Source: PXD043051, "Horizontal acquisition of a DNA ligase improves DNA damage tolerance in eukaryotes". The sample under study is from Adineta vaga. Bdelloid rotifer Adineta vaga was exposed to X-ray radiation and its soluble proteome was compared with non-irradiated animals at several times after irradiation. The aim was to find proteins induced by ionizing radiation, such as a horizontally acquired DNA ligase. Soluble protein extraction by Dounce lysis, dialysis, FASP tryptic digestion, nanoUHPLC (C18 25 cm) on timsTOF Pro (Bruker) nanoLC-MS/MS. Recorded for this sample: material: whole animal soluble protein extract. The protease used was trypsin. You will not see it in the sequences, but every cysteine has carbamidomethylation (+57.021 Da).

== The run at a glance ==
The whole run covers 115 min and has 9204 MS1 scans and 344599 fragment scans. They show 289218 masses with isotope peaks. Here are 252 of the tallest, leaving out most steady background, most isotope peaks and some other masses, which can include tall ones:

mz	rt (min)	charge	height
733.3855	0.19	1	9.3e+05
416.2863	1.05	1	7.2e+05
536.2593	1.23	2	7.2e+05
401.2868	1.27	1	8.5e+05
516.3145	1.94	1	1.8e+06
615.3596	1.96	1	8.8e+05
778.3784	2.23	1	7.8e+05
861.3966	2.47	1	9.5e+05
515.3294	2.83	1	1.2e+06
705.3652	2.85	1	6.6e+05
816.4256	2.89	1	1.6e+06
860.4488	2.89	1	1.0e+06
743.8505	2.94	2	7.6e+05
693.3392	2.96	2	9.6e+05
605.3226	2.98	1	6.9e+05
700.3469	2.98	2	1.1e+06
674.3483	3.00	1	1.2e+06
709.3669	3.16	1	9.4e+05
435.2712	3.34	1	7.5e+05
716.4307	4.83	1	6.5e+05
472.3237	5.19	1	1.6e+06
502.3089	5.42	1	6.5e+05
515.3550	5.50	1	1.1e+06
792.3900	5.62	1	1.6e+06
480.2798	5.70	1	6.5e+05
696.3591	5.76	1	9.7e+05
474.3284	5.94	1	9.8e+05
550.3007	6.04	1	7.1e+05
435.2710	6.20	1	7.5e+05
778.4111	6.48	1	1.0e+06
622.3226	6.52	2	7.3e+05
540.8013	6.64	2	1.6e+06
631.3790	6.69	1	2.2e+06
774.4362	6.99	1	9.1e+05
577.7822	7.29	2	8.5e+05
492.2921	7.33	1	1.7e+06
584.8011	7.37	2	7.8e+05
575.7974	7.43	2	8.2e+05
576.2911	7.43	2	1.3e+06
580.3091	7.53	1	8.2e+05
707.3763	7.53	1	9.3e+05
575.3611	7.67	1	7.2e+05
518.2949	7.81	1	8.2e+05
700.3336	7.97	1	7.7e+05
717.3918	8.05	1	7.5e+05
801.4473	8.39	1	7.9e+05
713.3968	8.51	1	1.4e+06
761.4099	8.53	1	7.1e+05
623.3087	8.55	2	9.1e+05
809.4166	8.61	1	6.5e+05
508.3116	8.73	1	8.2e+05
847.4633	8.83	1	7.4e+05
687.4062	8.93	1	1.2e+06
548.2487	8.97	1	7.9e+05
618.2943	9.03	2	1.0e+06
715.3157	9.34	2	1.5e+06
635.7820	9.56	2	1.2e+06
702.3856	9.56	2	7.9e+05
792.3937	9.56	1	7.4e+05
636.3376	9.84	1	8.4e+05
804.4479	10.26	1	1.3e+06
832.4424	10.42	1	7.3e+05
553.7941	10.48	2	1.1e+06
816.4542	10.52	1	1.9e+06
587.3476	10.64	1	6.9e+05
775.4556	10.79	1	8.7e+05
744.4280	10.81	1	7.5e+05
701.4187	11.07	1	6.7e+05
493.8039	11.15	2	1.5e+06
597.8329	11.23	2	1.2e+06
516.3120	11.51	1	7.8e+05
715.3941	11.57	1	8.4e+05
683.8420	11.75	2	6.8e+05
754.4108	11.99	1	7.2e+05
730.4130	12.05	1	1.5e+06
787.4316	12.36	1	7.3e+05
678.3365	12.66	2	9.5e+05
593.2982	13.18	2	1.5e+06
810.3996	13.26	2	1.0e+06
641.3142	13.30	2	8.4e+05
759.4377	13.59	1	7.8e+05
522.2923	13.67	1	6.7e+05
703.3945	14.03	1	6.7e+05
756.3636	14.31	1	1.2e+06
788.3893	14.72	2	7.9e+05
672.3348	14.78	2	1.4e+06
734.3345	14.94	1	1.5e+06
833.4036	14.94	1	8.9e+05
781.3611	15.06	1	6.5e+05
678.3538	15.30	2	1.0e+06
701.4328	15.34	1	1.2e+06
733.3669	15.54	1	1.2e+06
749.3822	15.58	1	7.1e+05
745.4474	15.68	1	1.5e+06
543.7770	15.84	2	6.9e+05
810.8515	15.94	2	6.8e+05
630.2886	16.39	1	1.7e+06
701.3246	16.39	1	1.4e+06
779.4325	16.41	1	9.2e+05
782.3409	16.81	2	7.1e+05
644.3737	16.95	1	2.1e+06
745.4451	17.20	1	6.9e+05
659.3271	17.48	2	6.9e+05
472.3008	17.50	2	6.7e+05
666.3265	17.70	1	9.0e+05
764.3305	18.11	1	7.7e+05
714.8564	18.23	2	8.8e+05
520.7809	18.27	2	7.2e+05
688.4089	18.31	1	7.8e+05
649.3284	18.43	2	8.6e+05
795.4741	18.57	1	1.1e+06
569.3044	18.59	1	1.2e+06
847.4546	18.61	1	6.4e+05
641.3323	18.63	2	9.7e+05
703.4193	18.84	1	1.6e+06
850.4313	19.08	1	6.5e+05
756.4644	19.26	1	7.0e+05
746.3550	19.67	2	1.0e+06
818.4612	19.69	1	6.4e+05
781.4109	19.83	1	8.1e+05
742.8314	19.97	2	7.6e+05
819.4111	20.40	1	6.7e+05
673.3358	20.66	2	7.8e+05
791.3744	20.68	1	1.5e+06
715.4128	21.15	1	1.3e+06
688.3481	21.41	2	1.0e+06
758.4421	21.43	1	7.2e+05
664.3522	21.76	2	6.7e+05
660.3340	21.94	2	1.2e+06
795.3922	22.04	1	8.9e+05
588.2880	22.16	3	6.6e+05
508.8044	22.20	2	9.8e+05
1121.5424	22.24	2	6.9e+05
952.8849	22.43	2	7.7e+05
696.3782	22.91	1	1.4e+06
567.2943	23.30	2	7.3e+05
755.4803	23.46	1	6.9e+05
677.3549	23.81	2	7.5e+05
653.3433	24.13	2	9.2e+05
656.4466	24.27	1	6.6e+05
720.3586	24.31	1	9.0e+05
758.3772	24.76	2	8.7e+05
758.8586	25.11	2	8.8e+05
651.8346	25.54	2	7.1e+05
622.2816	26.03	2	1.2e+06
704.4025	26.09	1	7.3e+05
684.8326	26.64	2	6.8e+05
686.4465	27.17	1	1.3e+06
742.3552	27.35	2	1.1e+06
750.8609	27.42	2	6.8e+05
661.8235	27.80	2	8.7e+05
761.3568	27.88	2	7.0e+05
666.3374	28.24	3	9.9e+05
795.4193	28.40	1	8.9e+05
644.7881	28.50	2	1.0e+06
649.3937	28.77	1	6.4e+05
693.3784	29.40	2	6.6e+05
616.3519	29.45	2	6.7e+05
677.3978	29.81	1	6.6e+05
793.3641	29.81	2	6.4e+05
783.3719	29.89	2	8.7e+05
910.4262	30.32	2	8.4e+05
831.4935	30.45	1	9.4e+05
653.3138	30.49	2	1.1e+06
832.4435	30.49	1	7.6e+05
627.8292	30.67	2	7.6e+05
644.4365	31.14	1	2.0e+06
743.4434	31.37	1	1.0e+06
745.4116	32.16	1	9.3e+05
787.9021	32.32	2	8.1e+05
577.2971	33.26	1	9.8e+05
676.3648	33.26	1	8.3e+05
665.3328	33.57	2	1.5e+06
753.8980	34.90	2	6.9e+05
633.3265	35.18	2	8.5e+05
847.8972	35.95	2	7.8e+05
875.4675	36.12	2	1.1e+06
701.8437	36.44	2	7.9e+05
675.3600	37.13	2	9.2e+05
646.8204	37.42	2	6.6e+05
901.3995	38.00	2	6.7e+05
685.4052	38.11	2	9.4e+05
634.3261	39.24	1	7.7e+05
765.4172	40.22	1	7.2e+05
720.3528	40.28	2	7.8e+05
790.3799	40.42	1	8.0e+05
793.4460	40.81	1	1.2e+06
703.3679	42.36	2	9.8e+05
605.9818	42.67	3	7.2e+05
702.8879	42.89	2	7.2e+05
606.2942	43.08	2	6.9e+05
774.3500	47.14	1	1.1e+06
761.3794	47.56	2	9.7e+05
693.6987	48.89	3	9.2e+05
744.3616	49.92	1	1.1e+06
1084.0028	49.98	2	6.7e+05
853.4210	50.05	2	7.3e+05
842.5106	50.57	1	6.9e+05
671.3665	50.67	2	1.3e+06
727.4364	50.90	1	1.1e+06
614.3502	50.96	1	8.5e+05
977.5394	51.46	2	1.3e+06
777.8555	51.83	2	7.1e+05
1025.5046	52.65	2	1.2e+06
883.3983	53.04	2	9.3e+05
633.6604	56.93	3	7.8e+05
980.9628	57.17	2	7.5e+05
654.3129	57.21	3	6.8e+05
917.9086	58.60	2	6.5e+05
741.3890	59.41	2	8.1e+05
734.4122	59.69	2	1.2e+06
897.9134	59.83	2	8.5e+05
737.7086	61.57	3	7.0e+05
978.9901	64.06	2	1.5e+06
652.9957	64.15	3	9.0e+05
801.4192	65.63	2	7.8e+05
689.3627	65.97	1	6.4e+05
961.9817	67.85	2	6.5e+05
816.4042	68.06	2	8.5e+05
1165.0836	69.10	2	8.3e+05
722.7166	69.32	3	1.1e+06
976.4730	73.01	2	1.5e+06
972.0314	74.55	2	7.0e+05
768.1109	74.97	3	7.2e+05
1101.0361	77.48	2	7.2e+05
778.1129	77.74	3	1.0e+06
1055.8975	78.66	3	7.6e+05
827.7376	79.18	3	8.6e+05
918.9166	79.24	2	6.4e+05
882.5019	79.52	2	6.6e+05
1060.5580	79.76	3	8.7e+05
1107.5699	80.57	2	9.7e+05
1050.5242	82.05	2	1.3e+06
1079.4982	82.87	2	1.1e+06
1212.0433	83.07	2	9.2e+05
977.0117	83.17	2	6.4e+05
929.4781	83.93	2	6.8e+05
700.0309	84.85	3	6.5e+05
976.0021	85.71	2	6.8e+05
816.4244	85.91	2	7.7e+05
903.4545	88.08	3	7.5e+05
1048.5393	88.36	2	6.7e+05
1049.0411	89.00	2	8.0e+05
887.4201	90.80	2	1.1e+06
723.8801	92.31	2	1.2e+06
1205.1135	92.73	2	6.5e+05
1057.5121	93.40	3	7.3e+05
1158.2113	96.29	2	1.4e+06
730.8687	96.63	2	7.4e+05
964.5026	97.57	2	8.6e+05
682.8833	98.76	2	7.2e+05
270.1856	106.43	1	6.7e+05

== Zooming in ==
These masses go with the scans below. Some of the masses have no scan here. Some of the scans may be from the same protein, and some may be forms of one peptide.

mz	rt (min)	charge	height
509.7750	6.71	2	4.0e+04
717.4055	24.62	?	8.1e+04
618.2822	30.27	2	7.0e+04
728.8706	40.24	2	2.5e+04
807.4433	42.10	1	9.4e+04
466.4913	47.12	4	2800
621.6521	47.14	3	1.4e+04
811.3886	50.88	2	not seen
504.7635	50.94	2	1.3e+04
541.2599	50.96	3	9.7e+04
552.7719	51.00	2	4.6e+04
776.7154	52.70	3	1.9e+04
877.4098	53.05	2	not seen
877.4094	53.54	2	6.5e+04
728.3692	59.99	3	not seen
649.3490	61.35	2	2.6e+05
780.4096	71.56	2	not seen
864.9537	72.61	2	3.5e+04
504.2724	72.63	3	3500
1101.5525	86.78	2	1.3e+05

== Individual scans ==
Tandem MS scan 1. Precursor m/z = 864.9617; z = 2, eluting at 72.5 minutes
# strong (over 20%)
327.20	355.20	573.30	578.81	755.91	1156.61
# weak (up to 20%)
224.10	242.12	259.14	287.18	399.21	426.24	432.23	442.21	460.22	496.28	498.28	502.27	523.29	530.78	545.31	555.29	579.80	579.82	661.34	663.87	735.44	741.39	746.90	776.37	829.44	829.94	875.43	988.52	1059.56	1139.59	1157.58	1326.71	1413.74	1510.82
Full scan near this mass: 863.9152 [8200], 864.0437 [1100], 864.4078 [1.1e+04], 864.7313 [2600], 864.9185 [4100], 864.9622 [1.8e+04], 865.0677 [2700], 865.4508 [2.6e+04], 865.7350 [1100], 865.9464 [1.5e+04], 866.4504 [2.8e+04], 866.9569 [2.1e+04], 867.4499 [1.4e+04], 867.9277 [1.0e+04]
Peptide: AFPSGIPALVDYVHSR (99%)
Source protein: Alpha-galactosidase (EDS130_LOCUS15876, A0A814I9X3, Adineta ricciae)
Peak identities: 224.10 = int(PSG-H2O) | 242.12 = int(PSG) | 355.20 = int(PSGI) | 399.21 = y(3)+ | 432.23 = a(5)+ | 442.21 = b(5)-H2O+ | 460.22 = b(5)+ | 498.28 = y(4)+ | 545.31 = a(6)+ | 555.29 = b(6)-H2O+ | 573.30 = b(6)+ | 578.81 = y(10)++ | 661.34 = y(5)+ | 663.87 = y(12)++ | 741.39 = b(8)+ | 746.90 = y(14)-H2O++ | 755.91 = y(14)++ | 776.37 = y(6)+ | 829.44 = y(15)++ | 829.94 = y(15)++ isotope | 875.43 = y(7)+ | 988.52 = y(8)+ | 1059.56 = y(9)+ | 1139.59 = y(10)-NH3+ | 1156.61 = y(10)+ | 1326.71 = y(12)+ | 1413.74 = y(13)+

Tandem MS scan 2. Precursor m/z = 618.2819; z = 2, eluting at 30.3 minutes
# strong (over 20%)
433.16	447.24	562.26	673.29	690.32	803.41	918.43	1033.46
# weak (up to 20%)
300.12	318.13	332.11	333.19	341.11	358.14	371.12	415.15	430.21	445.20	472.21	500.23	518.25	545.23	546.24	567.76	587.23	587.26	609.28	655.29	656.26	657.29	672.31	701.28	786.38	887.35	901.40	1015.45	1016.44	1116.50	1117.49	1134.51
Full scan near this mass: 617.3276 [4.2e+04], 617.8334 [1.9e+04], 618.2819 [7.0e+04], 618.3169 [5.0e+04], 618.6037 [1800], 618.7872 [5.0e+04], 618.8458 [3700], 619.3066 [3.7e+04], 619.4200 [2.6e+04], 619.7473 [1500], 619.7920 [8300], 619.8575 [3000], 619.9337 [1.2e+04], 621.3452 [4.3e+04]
Peptide: TTDDIQDNWK (99%)
Source protein: Alpha-galactosidase (EDS130_LOCUS15876, A0A814I9X3, Adineta ricciae)
Peak identities: 300.12 = b(3)-H2O+ | 318.13 = b(3)+ | 332.11 = int(TDD) | 333.19 = y(2)+ | 358.14 = int(QDN) | 415.15 = b(4)-H2O+ | 430.21 = y(3)-NH3+ | 433.16 = b(4)+ | 447.24 = y(3)+ | 472.21 = int(DDIQ) | 518.25 = a(5)+ | 545.23 = y(4)-NH3+ | 546.24 = b(5)+ | 562.26 = y(4)+ | 567.76 = y(9)++ | 609.28 = precursor-H2O++ | 672.31 = y(5)-H2O+ | 673.29 = y(5)-NH3+ | 690.32 = y(5)+ | 786.38 = y(6)-NH3+ | 803.41 = y(6)+ | 901.40 = y(7)-NH3+ | 918.43 = y(7)+ | 1015.45 = y(8)-H2O+ | 1016.44 = y(8)-NH3+ | 1033.46 = y(8)+ | 1116.50 = y(9)-H2O+ | 1117.49 = y(9)-NH3+ | 1134.51 = y(9)+

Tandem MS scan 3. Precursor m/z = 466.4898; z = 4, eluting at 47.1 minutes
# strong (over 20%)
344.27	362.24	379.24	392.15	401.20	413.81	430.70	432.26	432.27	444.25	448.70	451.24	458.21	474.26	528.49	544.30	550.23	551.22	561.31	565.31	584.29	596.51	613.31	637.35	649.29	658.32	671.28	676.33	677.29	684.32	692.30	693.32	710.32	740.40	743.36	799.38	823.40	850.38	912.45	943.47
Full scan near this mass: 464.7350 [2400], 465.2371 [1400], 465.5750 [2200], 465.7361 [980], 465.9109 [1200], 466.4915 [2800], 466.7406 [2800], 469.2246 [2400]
Peptide: LKHVFDDGKFDEWVK (99%)
Source protein: C2 domain-containing protein (EDS130_LOCUS26268, A0A814RH78, Adineta ricciae)
Peak identities: 379.24 = b(3)+ | 432.26 = y(3)+ | 561.31 = y(4)+ | 658.32 = y(5)-H2O+ | 676.33 = y(5)+ | 684.32 = y(11)-H2O++ | 693.32 = y(11)++ | 740.40 = b(6)+ | 823.40 = y(6)+ | 912.45 = b(8)+

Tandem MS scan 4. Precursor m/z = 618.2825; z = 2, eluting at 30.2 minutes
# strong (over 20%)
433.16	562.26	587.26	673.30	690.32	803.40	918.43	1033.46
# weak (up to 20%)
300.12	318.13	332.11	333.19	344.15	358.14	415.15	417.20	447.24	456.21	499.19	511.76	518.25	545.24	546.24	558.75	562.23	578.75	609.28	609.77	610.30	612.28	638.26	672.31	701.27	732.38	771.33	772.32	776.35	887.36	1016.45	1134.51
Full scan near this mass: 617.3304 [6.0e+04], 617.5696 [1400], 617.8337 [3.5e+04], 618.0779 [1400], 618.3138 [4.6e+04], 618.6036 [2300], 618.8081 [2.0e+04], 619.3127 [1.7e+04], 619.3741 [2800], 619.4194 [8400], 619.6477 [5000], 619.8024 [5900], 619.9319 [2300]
Same precursor as scan 2 and at about the same time. Shared peaks include that scan's y(2)+, y(3)+, y(4)+, y(5)+, y(6)+, y(7)+, y(8)+ and y(9)+.
Peptide: TTDDIQDNWK (99%)
Source protein: Alpha-galactosidase (EDS130_LOCUS15876, A0A814I9X3, Adineta ricciae)
Peak identities: 300.12 = b(3)-H2O+ | 318.13 = b(3)+ | 332.11 = int(TDD) | 333.19 = y(2)+ | 344.15 = int(DDI) | 358.14 = int(QDN) | 415.15 = b(4)-H2O+ | 433.16 = b(4)+ | 447.24 = y(3)+ | 518.25 = a(5)+ | 545.24 = y(4)-NH3+ | 546.24 = b(5)+ | 558.75 = y(9)-H2O++ | 562.26 = y(4)+ | 609.28 = precursor-H2O++ | 609.77 = precursor-NH3++ | 672.31 = y(5)-H2O+ | 673.30 = y(5)-NH3+ | 690.32 = y(5)+ | 803.40 = y(6)+ | 918.43 = y(7)+ | 1033.46 = y(8)+ | 1134.51 = y(9)+

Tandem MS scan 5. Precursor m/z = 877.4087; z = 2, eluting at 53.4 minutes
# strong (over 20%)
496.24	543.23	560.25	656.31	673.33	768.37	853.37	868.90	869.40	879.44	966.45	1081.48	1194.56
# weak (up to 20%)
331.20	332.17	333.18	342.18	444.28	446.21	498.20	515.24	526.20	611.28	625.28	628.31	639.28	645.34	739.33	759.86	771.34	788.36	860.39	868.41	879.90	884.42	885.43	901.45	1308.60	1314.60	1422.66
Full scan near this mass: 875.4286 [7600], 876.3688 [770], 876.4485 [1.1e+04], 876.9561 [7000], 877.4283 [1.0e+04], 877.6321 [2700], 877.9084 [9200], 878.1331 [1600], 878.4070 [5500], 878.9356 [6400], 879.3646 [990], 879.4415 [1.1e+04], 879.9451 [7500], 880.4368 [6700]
Peptide: SMLNNIDINNEYADK (99%)
Source protein: Alpha-galactosidase (EDS130_LOCUS15876, A0A814I9X3, Adineta ricciae)
Peak identities: 332.17 = b(3)+ | 333.18 = y(3)+ | 342.18 = int(LNN) | 446.21 = b(4)+ | 496.24 = y(4)+ | 543.23 = b(5)-NH3+ | 560.25 = b(5)+ | 625.28 = y(5)+ | 645.34 = a(6)+ | 656.31 = b(6)-NH3+ | 673.33 = b(6)+ | 739.33 = y(6)+ | 759.86 = y(13)-NH3++ | 768.37 = y(13)++ | 788.36 = b(7)+ | 853.37 = y(7)+ | 868.90 = precursor-NH3++ | 869.40 = precursor-NH3++ isotope | 884.42 = b(8)-NH3+ | 901.45 = b(8)+ | 966.45 = y(8)+ | 1081.48 = y(9)+ | 1194.56 = y(10)+ | 1308.60 = y(11)+ | 1422.66 = y(12)+

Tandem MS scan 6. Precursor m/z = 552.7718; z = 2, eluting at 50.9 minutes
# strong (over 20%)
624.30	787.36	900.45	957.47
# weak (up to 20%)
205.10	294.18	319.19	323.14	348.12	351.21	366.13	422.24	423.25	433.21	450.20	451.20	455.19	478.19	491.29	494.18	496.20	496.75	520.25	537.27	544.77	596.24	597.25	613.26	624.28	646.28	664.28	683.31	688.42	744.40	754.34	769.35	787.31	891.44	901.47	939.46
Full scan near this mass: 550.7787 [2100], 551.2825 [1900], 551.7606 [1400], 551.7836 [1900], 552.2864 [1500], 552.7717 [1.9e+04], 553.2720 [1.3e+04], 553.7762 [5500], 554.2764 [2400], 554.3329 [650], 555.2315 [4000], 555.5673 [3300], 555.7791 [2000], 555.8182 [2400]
Peptide: FGLYSDAGFK (99%)
Source protein: Alpha-galactosidase (EDS130_LOCUS15876, A0A814I9X3, Adineta ricciae)
Peak identities: 205.10 = b(2)+ | 294.18 = y(2)+ | 348.12 = int(YSD-H2O) | 351.21 = y(3)+ | 366.13 = int(YSD) | 422.24 = y(4)+ | 537.27 = y(5)+ | 624.30 = y(6)+ | 683.31 = b(6)+ | 754.34 = b(7)+ | 769.35 = y(7)-H2O+ | 787.36 = y(7)+ | 900.45 = y(8)+ | 939.46 = y(9)-H2O+ | 957.47 = y(9)+

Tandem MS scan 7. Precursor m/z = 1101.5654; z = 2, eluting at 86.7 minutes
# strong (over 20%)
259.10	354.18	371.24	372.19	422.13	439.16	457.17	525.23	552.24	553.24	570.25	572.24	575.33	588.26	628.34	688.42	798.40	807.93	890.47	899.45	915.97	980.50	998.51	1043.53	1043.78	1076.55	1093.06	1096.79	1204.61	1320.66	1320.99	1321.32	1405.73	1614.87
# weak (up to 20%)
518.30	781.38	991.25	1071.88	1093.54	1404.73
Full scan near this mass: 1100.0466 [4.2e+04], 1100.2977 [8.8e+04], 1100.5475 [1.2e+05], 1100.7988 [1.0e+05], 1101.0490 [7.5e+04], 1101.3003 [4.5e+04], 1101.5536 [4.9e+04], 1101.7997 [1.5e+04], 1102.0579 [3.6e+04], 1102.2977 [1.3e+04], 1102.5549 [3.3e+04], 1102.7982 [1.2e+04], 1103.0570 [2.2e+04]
Peptide: not identified

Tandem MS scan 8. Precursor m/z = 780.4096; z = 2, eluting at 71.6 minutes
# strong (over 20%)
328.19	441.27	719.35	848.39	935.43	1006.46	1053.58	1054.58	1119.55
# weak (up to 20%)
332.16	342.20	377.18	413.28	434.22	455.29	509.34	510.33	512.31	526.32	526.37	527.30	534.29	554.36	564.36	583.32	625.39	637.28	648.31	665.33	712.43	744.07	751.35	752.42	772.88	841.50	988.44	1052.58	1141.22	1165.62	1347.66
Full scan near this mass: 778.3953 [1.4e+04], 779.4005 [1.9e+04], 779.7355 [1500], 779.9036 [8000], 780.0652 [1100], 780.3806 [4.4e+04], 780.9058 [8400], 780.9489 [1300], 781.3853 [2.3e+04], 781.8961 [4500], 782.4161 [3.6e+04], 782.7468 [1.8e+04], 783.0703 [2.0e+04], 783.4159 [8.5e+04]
Peptide: LVDLLASEADVVCR (75%); something unlisted (25%)
Peak identities: 328.19 = b(3)+ | 342.20 = int(DLL) | 413.28 = a(4)+ | 434.22 = y(3)+ | 441.27 = b(4)+ | 554.36 = b(5)+ | 625.39 = b(6)+ | 648.31 = y(5)+ | 665.33 = y(12)-H2O++ | 712.43 = b(7)+ | 719.35 = y(6)+ | 848.39 = y(7)+ | 935.43 = y(8)+ | 1006.46 = y(9)+ | 1119.55 = y(10)+ | 1347.66 = y(12)+

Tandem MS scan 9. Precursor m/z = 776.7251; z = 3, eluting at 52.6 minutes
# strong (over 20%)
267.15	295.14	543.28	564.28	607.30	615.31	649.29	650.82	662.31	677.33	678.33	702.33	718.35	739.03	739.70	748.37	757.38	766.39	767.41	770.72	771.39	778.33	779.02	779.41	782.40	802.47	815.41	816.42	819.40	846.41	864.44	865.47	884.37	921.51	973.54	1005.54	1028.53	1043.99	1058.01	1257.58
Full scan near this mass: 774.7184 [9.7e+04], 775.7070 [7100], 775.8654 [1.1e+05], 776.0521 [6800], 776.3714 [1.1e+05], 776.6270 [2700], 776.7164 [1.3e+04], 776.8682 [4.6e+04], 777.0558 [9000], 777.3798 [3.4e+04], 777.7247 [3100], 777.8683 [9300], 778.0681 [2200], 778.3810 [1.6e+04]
Peptide: LKDQ[+0.9840]DTIGKNDAYVEVYLDK (85%); something unlisted (15%)
Source protein: C2 domain-containing protein (EDS130_LOCUS26268, A0A814RH78, Adineta ricciae)
Peak identities: 615.31 = b(11)++ | 650.82 = b(12)++ | 702.33 = b(6)+ | 739.03 = y(19)+++ | 748.37 = y(13)-H2O++ | 757.38 = y(13)++ | 766.39 = y(6)+ | 770.72 = precursor-H2O+++ | 815.41 = b(7)+ | 846.41 = b(15)++ | 864.44 = y(15)++ | 865.47 = y(7)+ | 1028.53 = y(8)+ | 1043.99 = y(18)++

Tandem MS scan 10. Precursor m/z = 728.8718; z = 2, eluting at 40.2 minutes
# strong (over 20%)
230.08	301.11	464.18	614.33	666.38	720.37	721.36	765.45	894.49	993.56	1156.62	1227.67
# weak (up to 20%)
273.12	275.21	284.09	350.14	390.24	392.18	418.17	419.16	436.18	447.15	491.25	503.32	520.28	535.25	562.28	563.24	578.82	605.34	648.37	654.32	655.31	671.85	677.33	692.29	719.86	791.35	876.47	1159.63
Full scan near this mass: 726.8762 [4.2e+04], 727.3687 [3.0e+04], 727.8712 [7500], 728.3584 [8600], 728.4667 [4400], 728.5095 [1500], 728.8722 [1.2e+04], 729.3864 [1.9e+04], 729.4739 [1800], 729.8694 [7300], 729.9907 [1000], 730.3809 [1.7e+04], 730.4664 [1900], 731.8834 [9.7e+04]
Peptide: NDAYVEVYLDKK (99%)
Source protein: C2 domain-containing protein (EDS130_LOCUS26268, A0A814RH78, Adineta ricciae)
Peak identities: 230.08 = b(2)+ | 273.12 = a(3)+ | 275.21 = y(2)+ | 284.09 = b(3)-NH3+ | 301.11 = b(3)+ | 350.14 = int(DAY) | 390.24 = y(3)+ | 392.18 = int(YVE) | 436.18 = a(4)+ | 447.15 = b(4)-NH3+ | 464.18 = b(4)+ | 491.25 = int(YVEV) | 503.32 = y(4)+ | 535.25 = a(5)+ | 563.24 = b(5)+ | 578.82 = y(9)++ | 614.33 = y(10)++ | 648.37 = y(5)-H2O+ | 666.38 = y(5)+ | 671.85 = y(11)++ | 692.29 = b(6)+ | 719.86 = precursor-H2O++ | 720.37 = precursor-NH3++ | 765.45 = y(6)+ | 791.35 = b(7)+ | 876.47 = y(7)-H2O+ | 894.49 = y(7)+ | 993.56 = y(8)+ | 1156.62 = y(9)+ | 1227.67 = y(10)+

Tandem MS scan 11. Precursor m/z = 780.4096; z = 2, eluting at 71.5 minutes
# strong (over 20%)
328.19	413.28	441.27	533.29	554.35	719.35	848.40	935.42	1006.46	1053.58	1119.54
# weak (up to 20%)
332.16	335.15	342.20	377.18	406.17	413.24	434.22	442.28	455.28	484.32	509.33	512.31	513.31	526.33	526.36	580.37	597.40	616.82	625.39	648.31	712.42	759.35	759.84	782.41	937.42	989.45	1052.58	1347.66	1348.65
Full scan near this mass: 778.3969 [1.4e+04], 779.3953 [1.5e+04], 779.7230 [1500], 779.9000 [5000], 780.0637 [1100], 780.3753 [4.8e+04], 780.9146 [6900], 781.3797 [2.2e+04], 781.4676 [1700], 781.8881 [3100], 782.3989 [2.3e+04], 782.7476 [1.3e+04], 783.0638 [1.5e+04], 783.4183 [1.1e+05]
Peptide: LVDLLASEADVVCR (75%); something unlisted (25%)
Peak identities: 328.19 = b(3)+ | 335.15 = y(2)+ | 342.20 = int(DLL) | 413.24 = int(DLLA) | 413.28 = a(4)+ | 434.22 = y(3)+ | 441.27 = b(4)+ | 526.36 = a(5)+ | 533.29 = y(4)+ | 554.35 = b(5)+ | 597.40 = a(6)+ | 616.82 = y(11)++ | 625.39 = b(6)+ | 648.31 = y(5)+ | 712.42 = b(7)+ | 719.35 = y(6)+ | 848.40 = y(7)+ | 935.42 = y(8)+ | 989.45 = y(9)-NH3+ | 1006.46 = y(9)+ | 1119.54 = y(10)+ | 1347.66 = y(12)+

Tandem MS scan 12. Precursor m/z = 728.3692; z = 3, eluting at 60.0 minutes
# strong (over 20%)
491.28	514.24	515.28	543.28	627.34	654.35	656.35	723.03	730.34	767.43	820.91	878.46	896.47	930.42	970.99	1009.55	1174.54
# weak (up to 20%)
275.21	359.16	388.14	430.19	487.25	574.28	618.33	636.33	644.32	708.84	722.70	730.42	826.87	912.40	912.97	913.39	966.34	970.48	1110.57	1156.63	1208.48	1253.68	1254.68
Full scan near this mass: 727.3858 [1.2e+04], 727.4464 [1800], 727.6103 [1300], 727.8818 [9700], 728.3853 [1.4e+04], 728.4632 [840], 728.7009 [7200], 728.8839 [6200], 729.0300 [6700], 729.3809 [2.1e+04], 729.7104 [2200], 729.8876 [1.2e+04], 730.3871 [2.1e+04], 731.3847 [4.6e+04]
Peptide: DKDAIGQSDPFVELYLDKK isolated at M+2 (85%); something unlisted (15%)
Source protein: a variant or close relative of C2 domain-containing protein (EDS130_LOCUS26268, A0A814RH78, Adineta ricciae)
Peak identities: 275.21 = y(2)+ | 359.16 = b(3)+ | 430.19 = b(4)+ | 514.24 = b(10)++ | 515.28 = a(5)+ | 543.28 = b(5)+ | 912.40 = b(9)-H2O+ | 913.39 = b(9)-NH3+ | 930.42 = b(9)+ | 1174.54 = b(11)+

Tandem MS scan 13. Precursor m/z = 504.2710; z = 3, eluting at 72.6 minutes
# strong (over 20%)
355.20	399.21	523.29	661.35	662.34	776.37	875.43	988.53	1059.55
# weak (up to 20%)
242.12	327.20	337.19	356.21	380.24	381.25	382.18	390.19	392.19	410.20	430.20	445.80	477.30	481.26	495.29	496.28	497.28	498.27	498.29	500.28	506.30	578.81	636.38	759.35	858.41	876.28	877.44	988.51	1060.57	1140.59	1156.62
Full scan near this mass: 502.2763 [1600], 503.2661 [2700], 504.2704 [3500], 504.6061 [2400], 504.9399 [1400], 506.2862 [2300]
Relative to scan 1, this peptide measures about 218.12 Da lighter. Shared peaks include that scan's y(4)+, y(5)+, y(6)+, y(7)+, y(8)+, y(9)+, y(10)+ and y(10)++.
Peptide: PSGIPALVDYVHSR (99%)
Source protein: Alpha-galactosidase (EDS130_LOCUS15876, A0A814I9X3, Adineta ricciae)
Peak identities: 242.12 = b(3)+ | 327.20 = a(4)+ | 337.19 = b(4)-H2O+ | 355.20 = b(4)+ | 382.18 = y(3)-NH3+ | 399.21 = y(3)+ | 481.26 = y(4)-NH3+ | 495.29 = a(6)+ | 496.28 = int(PALVD) | 498.27 = y(4)+ | 523.29 = b(6)+ | 578.81 = y(10)++ | 636.38 = b(7)+ | 661.35 = y(5)+ | 759.35 = y(6)-NH3+ | 776.37 = y(6)+ | 858.41 = y(7)-NH3+ | 875.43 = y(7)+ | 988.53 = y(8)+ | 1059.55 = y(9)+ | 1156.62 = y(10)+

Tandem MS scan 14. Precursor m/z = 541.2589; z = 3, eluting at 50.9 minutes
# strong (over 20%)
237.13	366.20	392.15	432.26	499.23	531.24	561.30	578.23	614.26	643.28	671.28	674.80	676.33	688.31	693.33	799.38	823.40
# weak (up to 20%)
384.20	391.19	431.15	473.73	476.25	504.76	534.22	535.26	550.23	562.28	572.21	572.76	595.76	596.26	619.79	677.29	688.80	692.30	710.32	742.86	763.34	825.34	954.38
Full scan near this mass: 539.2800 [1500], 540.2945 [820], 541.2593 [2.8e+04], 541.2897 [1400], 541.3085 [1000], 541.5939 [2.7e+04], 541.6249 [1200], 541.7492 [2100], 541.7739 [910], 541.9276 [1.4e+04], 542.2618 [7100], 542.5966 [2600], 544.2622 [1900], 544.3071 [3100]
Against scan 3, the neutral mass is about 241.18 Da lighter. The peaks in common include scan 3's y(3)+, y(4)+, y(5)+, y(6)+ and y(11)++. Shifted by that mass: scan 3's b(6)+ to 499.23 (b(4)+ here), b(8)+ to 671.28 (b(6)+ here).
Peptide: HVFDDGKFDEWVK (99%)
Source protein: C2 domain-containing protein (EDS130_LOCUS26268, A0A814RH78, Adineta ricciae)
Peak identities: 237.13 = b(2)+ | 366.20 = b(3)-H2O+ | 384.20 = b(3)+ | 391.19 = b(7)-H2O++ | 392.15 = int(FDE) | 431.15 = int(DEW) | 432.26 = y(3)+ | 473.73 = b(8)++ | 476.25 = y(7)++ | 499.23 = b(4)+ | 504.76 = y(8)++ | 531.24 = b(9)++ | 535.26 = precursor-H2O+++ | 561.30 = y(4)+ | 562.28 = y(9)++ | 578.23 = int(FDEW) | 595.76 = b(10)++ | 614.26 = b(5)+ | 619.79 = y(10)++ | 643.28 = a(6)+ | 671.28 = b(6)+ | 676.33 = y(5)+ | 688.80 = b(11)++ | 693.33 = y(11)++ | 742.86 = y(12)++ | 799.38 = b(7)+ | 823.40 = y(6)+

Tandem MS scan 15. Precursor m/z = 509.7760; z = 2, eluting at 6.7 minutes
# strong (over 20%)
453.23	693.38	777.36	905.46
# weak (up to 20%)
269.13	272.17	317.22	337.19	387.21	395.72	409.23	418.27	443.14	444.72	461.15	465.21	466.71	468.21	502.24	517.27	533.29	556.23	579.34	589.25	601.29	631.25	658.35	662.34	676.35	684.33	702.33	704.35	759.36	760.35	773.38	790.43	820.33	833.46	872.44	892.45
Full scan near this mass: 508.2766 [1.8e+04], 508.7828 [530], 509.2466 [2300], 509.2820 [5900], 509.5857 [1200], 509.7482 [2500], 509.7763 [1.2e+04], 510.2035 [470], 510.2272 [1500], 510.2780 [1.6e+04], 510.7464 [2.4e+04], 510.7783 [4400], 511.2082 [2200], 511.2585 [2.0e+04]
Peptide: LKDEDTIGK (99%)
Source protein: C2 domain-containing protein (EDS130_LOCUS26268, A0A814RH78, Adineta ricciae) (or a close relative)
Peak identities: 317.22 = y(3)+ | 418.27 = y(4)+ | 444.72 = y(8)-NH3++ | 453.23 = y(8)++ | 461.15 = int(DEDT) | 533.29 = y(5)+ | 601.29 = b(5)+ | 662.34 = y(6)+ | 684.33 = b(6)-H2O+ | 702.33 = b(6)+ | 759.36 = y(7)-H2O+ | 777.36 = y(7)+ | 872.44 = b(8)+ | 905.46 = y(8)+
Another precursor seems to contribute: DDPNGIHPR (2+), giving 272.17 = y(2)+ | 409.23 = y(3)+ | 579.34 = y(5)+ | 693.38 = y(6)+ | 790.43 = y(7)+

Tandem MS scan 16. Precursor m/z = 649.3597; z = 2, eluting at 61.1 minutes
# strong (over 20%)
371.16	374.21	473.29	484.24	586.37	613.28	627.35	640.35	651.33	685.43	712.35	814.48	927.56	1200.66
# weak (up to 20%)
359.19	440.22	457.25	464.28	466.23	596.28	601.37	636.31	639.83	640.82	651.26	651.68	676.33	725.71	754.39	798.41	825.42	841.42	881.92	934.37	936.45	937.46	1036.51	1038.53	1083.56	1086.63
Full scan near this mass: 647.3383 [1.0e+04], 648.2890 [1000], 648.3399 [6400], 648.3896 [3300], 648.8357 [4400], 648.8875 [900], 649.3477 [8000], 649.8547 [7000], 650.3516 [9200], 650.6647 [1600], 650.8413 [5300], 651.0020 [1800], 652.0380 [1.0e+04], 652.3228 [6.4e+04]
Peptide: PN[+0.9840]GTLEVIVAAGR (90%)
Source protein: C2 domain-containing protein (EDS130_LOCUS26268, A0A814RH78, Adineta ricciae)
Peak identities: 371.16 = b(4)+ | 374.21 = y(4)+ | 464.28 = y(9)++ | 466.23 = b(5)-H2O+ | 473.29 = y(5)+ | 484.24 = b(5)+ | 586.37 = y(6)+ | 613.28 = b(6)+ | 640.35 = precursor-H2O++ | 685.43 = y(7)+ | 712.35 = b(7)+ | 814.48 = y(8)+ | 825.42 = b(8)+ | 927.56 = y(9)+ | 1200.66 = y(12)+

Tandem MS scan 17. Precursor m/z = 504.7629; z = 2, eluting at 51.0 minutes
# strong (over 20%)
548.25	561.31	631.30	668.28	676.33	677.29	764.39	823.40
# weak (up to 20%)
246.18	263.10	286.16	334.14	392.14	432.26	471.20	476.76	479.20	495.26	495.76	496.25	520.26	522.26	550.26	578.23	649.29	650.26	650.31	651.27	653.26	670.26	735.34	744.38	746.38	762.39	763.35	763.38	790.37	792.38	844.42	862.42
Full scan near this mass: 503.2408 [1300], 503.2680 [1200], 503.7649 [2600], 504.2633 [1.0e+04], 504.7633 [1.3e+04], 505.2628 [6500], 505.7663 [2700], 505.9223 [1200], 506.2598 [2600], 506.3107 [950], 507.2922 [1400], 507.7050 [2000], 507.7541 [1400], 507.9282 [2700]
Relative to scan 14, this peptide measures about 613.24 Da lighter. Shared peaks include scan 14's y(3)+, y(4)+, y(5)+ and y(6)+.
Peptide: GKFDEWVK (99%)
Source protein: C2 domain-containing protein (EDS130_LOCUS26268, A0A814RH78, Adineta ricciae)
Peak identities: 246.18 = y(2)+ | 392.14 = int(FDE) | 432.26 = y(3)+ | 495.76 = precursor-H2O++ | 496.25 = precursor-NH3++ | 561.31 = y(4)+ | 578.23 = int(FDEW) | 676.33 = y(5)+ | 735.34 = a(6)+ | 763.35 = b(6)+ | 823.40 = y(6)+ | 862.42 = b(7)+

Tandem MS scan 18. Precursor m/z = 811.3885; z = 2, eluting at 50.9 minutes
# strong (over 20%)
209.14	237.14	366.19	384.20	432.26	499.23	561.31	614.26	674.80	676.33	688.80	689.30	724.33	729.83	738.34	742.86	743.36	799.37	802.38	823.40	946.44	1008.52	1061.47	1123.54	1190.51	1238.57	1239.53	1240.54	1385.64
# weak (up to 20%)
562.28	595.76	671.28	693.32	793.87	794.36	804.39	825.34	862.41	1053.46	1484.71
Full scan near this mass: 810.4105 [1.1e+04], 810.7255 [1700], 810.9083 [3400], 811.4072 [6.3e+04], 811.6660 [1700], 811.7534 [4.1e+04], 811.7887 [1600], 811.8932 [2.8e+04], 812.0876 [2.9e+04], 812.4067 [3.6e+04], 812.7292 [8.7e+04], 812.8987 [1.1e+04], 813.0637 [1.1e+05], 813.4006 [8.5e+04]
The same neutral mass as scan 14, at another charge and at about the same time. The peaks in common include that scan's b(11)++, y(3)+, y(4)+, y(5)+, y(6)+, y(9)++, y(11)++ and y(12)++.
Peptide: HVFDDGKFDEWVK (99%)
Source protein: C2 domain-containing protein (EDS130_LOCUS26268, A0A814RH78, Adineta ricciae)
Peak identities: 209.14 = a(2)+ | 237.14 = b(2)+ | 366.19 = b(3)-H2O+ | 384.20 = b(3)+ | 432.26 = y(3)+ | 499.23 = b(4)+ | 561.31 = y(4)+ | 562.28 = y(9)++ | 595.76 = b(10)++ | 614.26 = b(5)+ | 671.28 = b(6)+ | 676.33 = y(5)+ | 688.80 = b(11)++ | 689.30 = b(11)++ isotope | 693.32 = y(11)++ | 729.83 = b(12)-NH3++ | 738.34 = b(12)++ | 742.86 = y(12)++ | 743.36 = y(12)++ isotope | 799.37 = b(7)+ | 802.38 = precursor-H2O++ | 823.40 = y(6)+ | 946.44 = b(8)+ | 1008.52 = y(8)+ | 1061.47 = b(9)+ | 1123.54 = y(9)+ | 1190.51 = b(10)+ | 1238.57 = y(10)+ | 1385.64 = y(11)+ | 1484.71 = y(12)+

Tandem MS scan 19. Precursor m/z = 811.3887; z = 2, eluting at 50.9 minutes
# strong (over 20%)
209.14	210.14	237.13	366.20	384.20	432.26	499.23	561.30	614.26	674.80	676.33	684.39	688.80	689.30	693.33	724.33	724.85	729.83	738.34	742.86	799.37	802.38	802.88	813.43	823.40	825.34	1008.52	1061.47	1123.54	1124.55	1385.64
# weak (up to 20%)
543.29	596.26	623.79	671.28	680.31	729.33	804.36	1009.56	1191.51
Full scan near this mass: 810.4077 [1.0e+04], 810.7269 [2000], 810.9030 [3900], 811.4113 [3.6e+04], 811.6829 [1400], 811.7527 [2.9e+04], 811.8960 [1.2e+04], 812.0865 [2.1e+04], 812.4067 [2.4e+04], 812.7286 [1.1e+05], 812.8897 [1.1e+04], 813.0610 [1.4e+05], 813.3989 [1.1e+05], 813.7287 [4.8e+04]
Same precursor as scan 18 and at about the same time. Shared peaks include that scan's y(4)+, y(5)+, y(6)+, y(8)+, y(9)+, y(11)+, y(11)++ and y(12)++.
Peptide: HVFDDGKFDEWVK (99%)
Source protein: C2 domain-containing protein (EDS130_LOCUS26268, A0A814RH78, Adineta ricciae)
Peak identities: 209.14 = a(2)+ | 237.13 = b(2)+ | 366.20 = b(3)-H2O+ | 384.20 = b(3)+ | 432.26 = y(3)+ | 499.23 = b(4)+ | 543.29 = y(4)-H2O+ | 561.30 = y(4)+ | 614.26 = b(5)+ | 671.28 = b(6)+ | 676.33 = y(5)+ | 688.80 = b(11)++ | 689.30 = b(11)++ isotope | 693.33 = y(11)++ | 729.33 = b(12)-H2O++ | 729.83 = b(12)-H2O++ isotope | 738.34 = b(12)++ | 742.86 = y(12)++ | 799.37 = b(7)+ | 802.38 = precursor-H2O++ | 802.88 = precursor-H2O++ isotope | 823.40 = y(6)+ | 1008.52 = y(8)+ | 1061.47 = b(9)+ | 1123.54 = y(9)+ | 1124.55 = y(9)+ isotope | 1385.64 = y(11)+

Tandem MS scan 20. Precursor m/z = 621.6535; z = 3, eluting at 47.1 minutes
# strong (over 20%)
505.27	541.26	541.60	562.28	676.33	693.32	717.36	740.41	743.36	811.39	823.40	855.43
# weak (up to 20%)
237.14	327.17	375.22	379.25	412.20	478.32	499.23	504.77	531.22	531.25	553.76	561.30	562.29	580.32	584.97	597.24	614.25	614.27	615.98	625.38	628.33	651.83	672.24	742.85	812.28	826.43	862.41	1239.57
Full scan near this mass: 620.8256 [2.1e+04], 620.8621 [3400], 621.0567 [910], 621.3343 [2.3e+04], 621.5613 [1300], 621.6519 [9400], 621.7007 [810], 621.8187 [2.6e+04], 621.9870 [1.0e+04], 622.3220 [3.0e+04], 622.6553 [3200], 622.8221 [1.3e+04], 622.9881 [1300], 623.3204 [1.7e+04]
The same neutral mass as scan 3, at another charge and at about the same time. Recurring here: that scan's b(3)+, b(6)+, y(4)+, y(5)+, y(6)+ and y(11)++.
Peptide: LKHVFDDGKFDEWVK (99%)
Source protein: C2 domain-containing protein (EDS130_LOCUS26268, A0A814RH78, Adineta ricciae)
Peak identities: 237.14 = int(HV) | 379.25 = b(3)+ | 412.20 = y(6)++ | 478.32 = b(4)+ | 499.23 = int(HVFD) | 504.77 = y(8)++ | 541.26 = y(13)+++ | 541.60 = y(13)+++ isotope | 553.76 = y(9)-NH3++ | 561.30 = y(4)+ | 562.28 = y(9)++ | 615.98 = precursor-NH3+++ | 625.38 = b(5)+ | 651.83 = b(11)++ | 676.33 = y(5)+ | 693.32 = y(11)++ | 740.41 = b(6)+ | 742.85 = y(12)++ | 811.39 = y(13)++ | 823.40 = y(6)+ | 855.43 = b(7)+

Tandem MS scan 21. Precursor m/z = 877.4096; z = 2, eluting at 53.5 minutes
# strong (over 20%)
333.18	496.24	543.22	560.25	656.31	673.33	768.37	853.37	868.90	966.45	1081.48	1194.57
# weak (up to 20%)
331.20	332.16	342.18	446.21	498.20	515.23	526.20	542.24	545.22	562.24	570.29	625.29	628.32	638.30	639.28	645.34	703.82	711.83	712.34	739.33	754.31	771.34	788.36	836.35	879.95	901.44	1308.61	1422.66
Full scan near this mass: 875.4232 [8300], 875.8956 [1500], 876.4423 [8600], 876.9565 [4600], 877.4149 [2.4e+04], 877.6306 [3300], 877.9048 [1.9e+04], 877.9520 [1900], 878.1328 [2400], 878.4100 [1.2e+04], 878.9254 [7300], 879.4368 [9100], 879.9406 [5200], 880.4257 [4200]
Same precursor as scan 5 and at about the same time. Shared peaks include scan 5's y(6)+, y(7)+, y(8)+, y(9)+, y(10)+, y(11)+, y(12)+ and y(13)++.
Peptide: SMLNNIDINNEYADK (99%)
Source protein: Alpha-galactosidase (EDS130_LOCUS15876, A0A814I9X3, Adineta ricciae)
Peak identities: 332.16 = b(3)+ | 333.18 = y(3)+ | 342.18 = int(LNN) | 446.21 = b(4)+ | 496.24 = y(4)+ | 542.24 = b(5)-H2O+ | 543.22 = b(5)-NH3+ | 560.25 = b(5)+ | 625.29 = y(5)+ | 645.34 = a(6)+ | 656.31 = b(6)-NH3+ | 673.33 = b(6)+ | 711.83 = y(12)++ | 712.34 = y(12)++ isotope | 739.33 = y(6)+ | 768.37 = y(13)++ | 771.34 = b(7)-NH3+ | 788.36 = b(7)+ | 836.35 = y(7)-NH3+ | 853.37 = y(7)+ | 868.90 = precursor-NH3++ | 901.44 = b(8)+ | 966.45 = y(8)+ | 1081.48 = y(9)+ | 1194.57 = y(10)+ | 1308.61 = y(11)+ | 1422.66 = y(12)+

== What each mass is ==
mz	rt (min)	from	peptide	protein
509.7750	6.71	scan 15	LKDEDTIGK	C2 domain-containing protein (A0A814RH78) (or a close relative)
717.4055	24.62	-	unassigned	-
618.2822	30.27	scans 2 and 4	TTDDIQDNWK	Alpha-galactosidase (A0A814I9X3)
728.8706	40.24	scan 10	NDAYVEVYLDKK	C2 domain-containing protein (A0A814RH78)
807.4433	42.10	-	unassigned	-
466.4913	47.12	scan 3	LKHVFDDGKFDEWVK	C2 domain-containing protein (A0A814RH78)
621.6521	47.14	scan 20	LKHVFDDGKFDEWVK	C2 domain-containing protein (A0A814RH78)
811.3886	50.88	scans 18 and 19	HVFDDGKFDEWVK	C2 domain-containing protein (A0A814RH78)
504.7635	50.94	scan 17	GKFDEWVK	C2 domain-containing protein (A0A814RH78)
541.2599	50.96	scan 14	HVFDDGKFDEWVK	C2 domain-containing protein (A0A814RH78)
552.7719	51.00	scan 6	FGLYSDAGFK	Alpha-galactosidase (A0A814I9X3)
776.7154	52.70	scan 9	LKDQ[+0.9840]DTIGKNDAYVEVYLDK	C2 domain-containing protein (A0A814RH78)
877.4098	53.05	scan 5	SMLNNIDINNEYADK	Alpha-galactosidase (A0A814I9X3)
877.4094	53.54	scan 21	SMLNNIDINNEYADK	Alpha-galactosidase (A0A814I9X3)
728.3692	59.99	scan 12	DKDAIGQSDPFVELYLDKK isolated at M+2	a variant or close relative of C2 domain-containing protein (A0A814RH78)
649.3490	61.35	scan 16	PN[+0.9840]GTLEVIVAAGR	C2 domain-containing protein (A0A814RH78)
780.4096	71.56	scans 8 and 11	LVDLLASEADVVCR (uncertain)	-
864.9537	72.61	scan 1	AFPSGIPALVDYVHSR	Alpha-galactosidase (A0A814I9X3)
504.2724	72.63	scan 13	PSGIPALVDYVHSR	Alpha-galactosidase (A0A814I9X3)
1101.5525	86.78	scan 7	unassigned	-

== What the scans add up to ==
- Scans 1, 2, 4, 5, 6, 13 and 21: 5 peptides of Alpha-galactosidase (EDS130_LOCUS15876, A0A814I9X3, Adineta ricciae). These scans cover residues 88-103, 107-116 and 198-222 of its 951 residues.
- Scans 3, 9, 10, 12, 14, 15, 16, 17, 18, 19 and 20: 8 peptides of C2 domain-containing protein (EDS130_LOCUS26268, A0A814RH78, Adineta ricciae) or of its close relatives.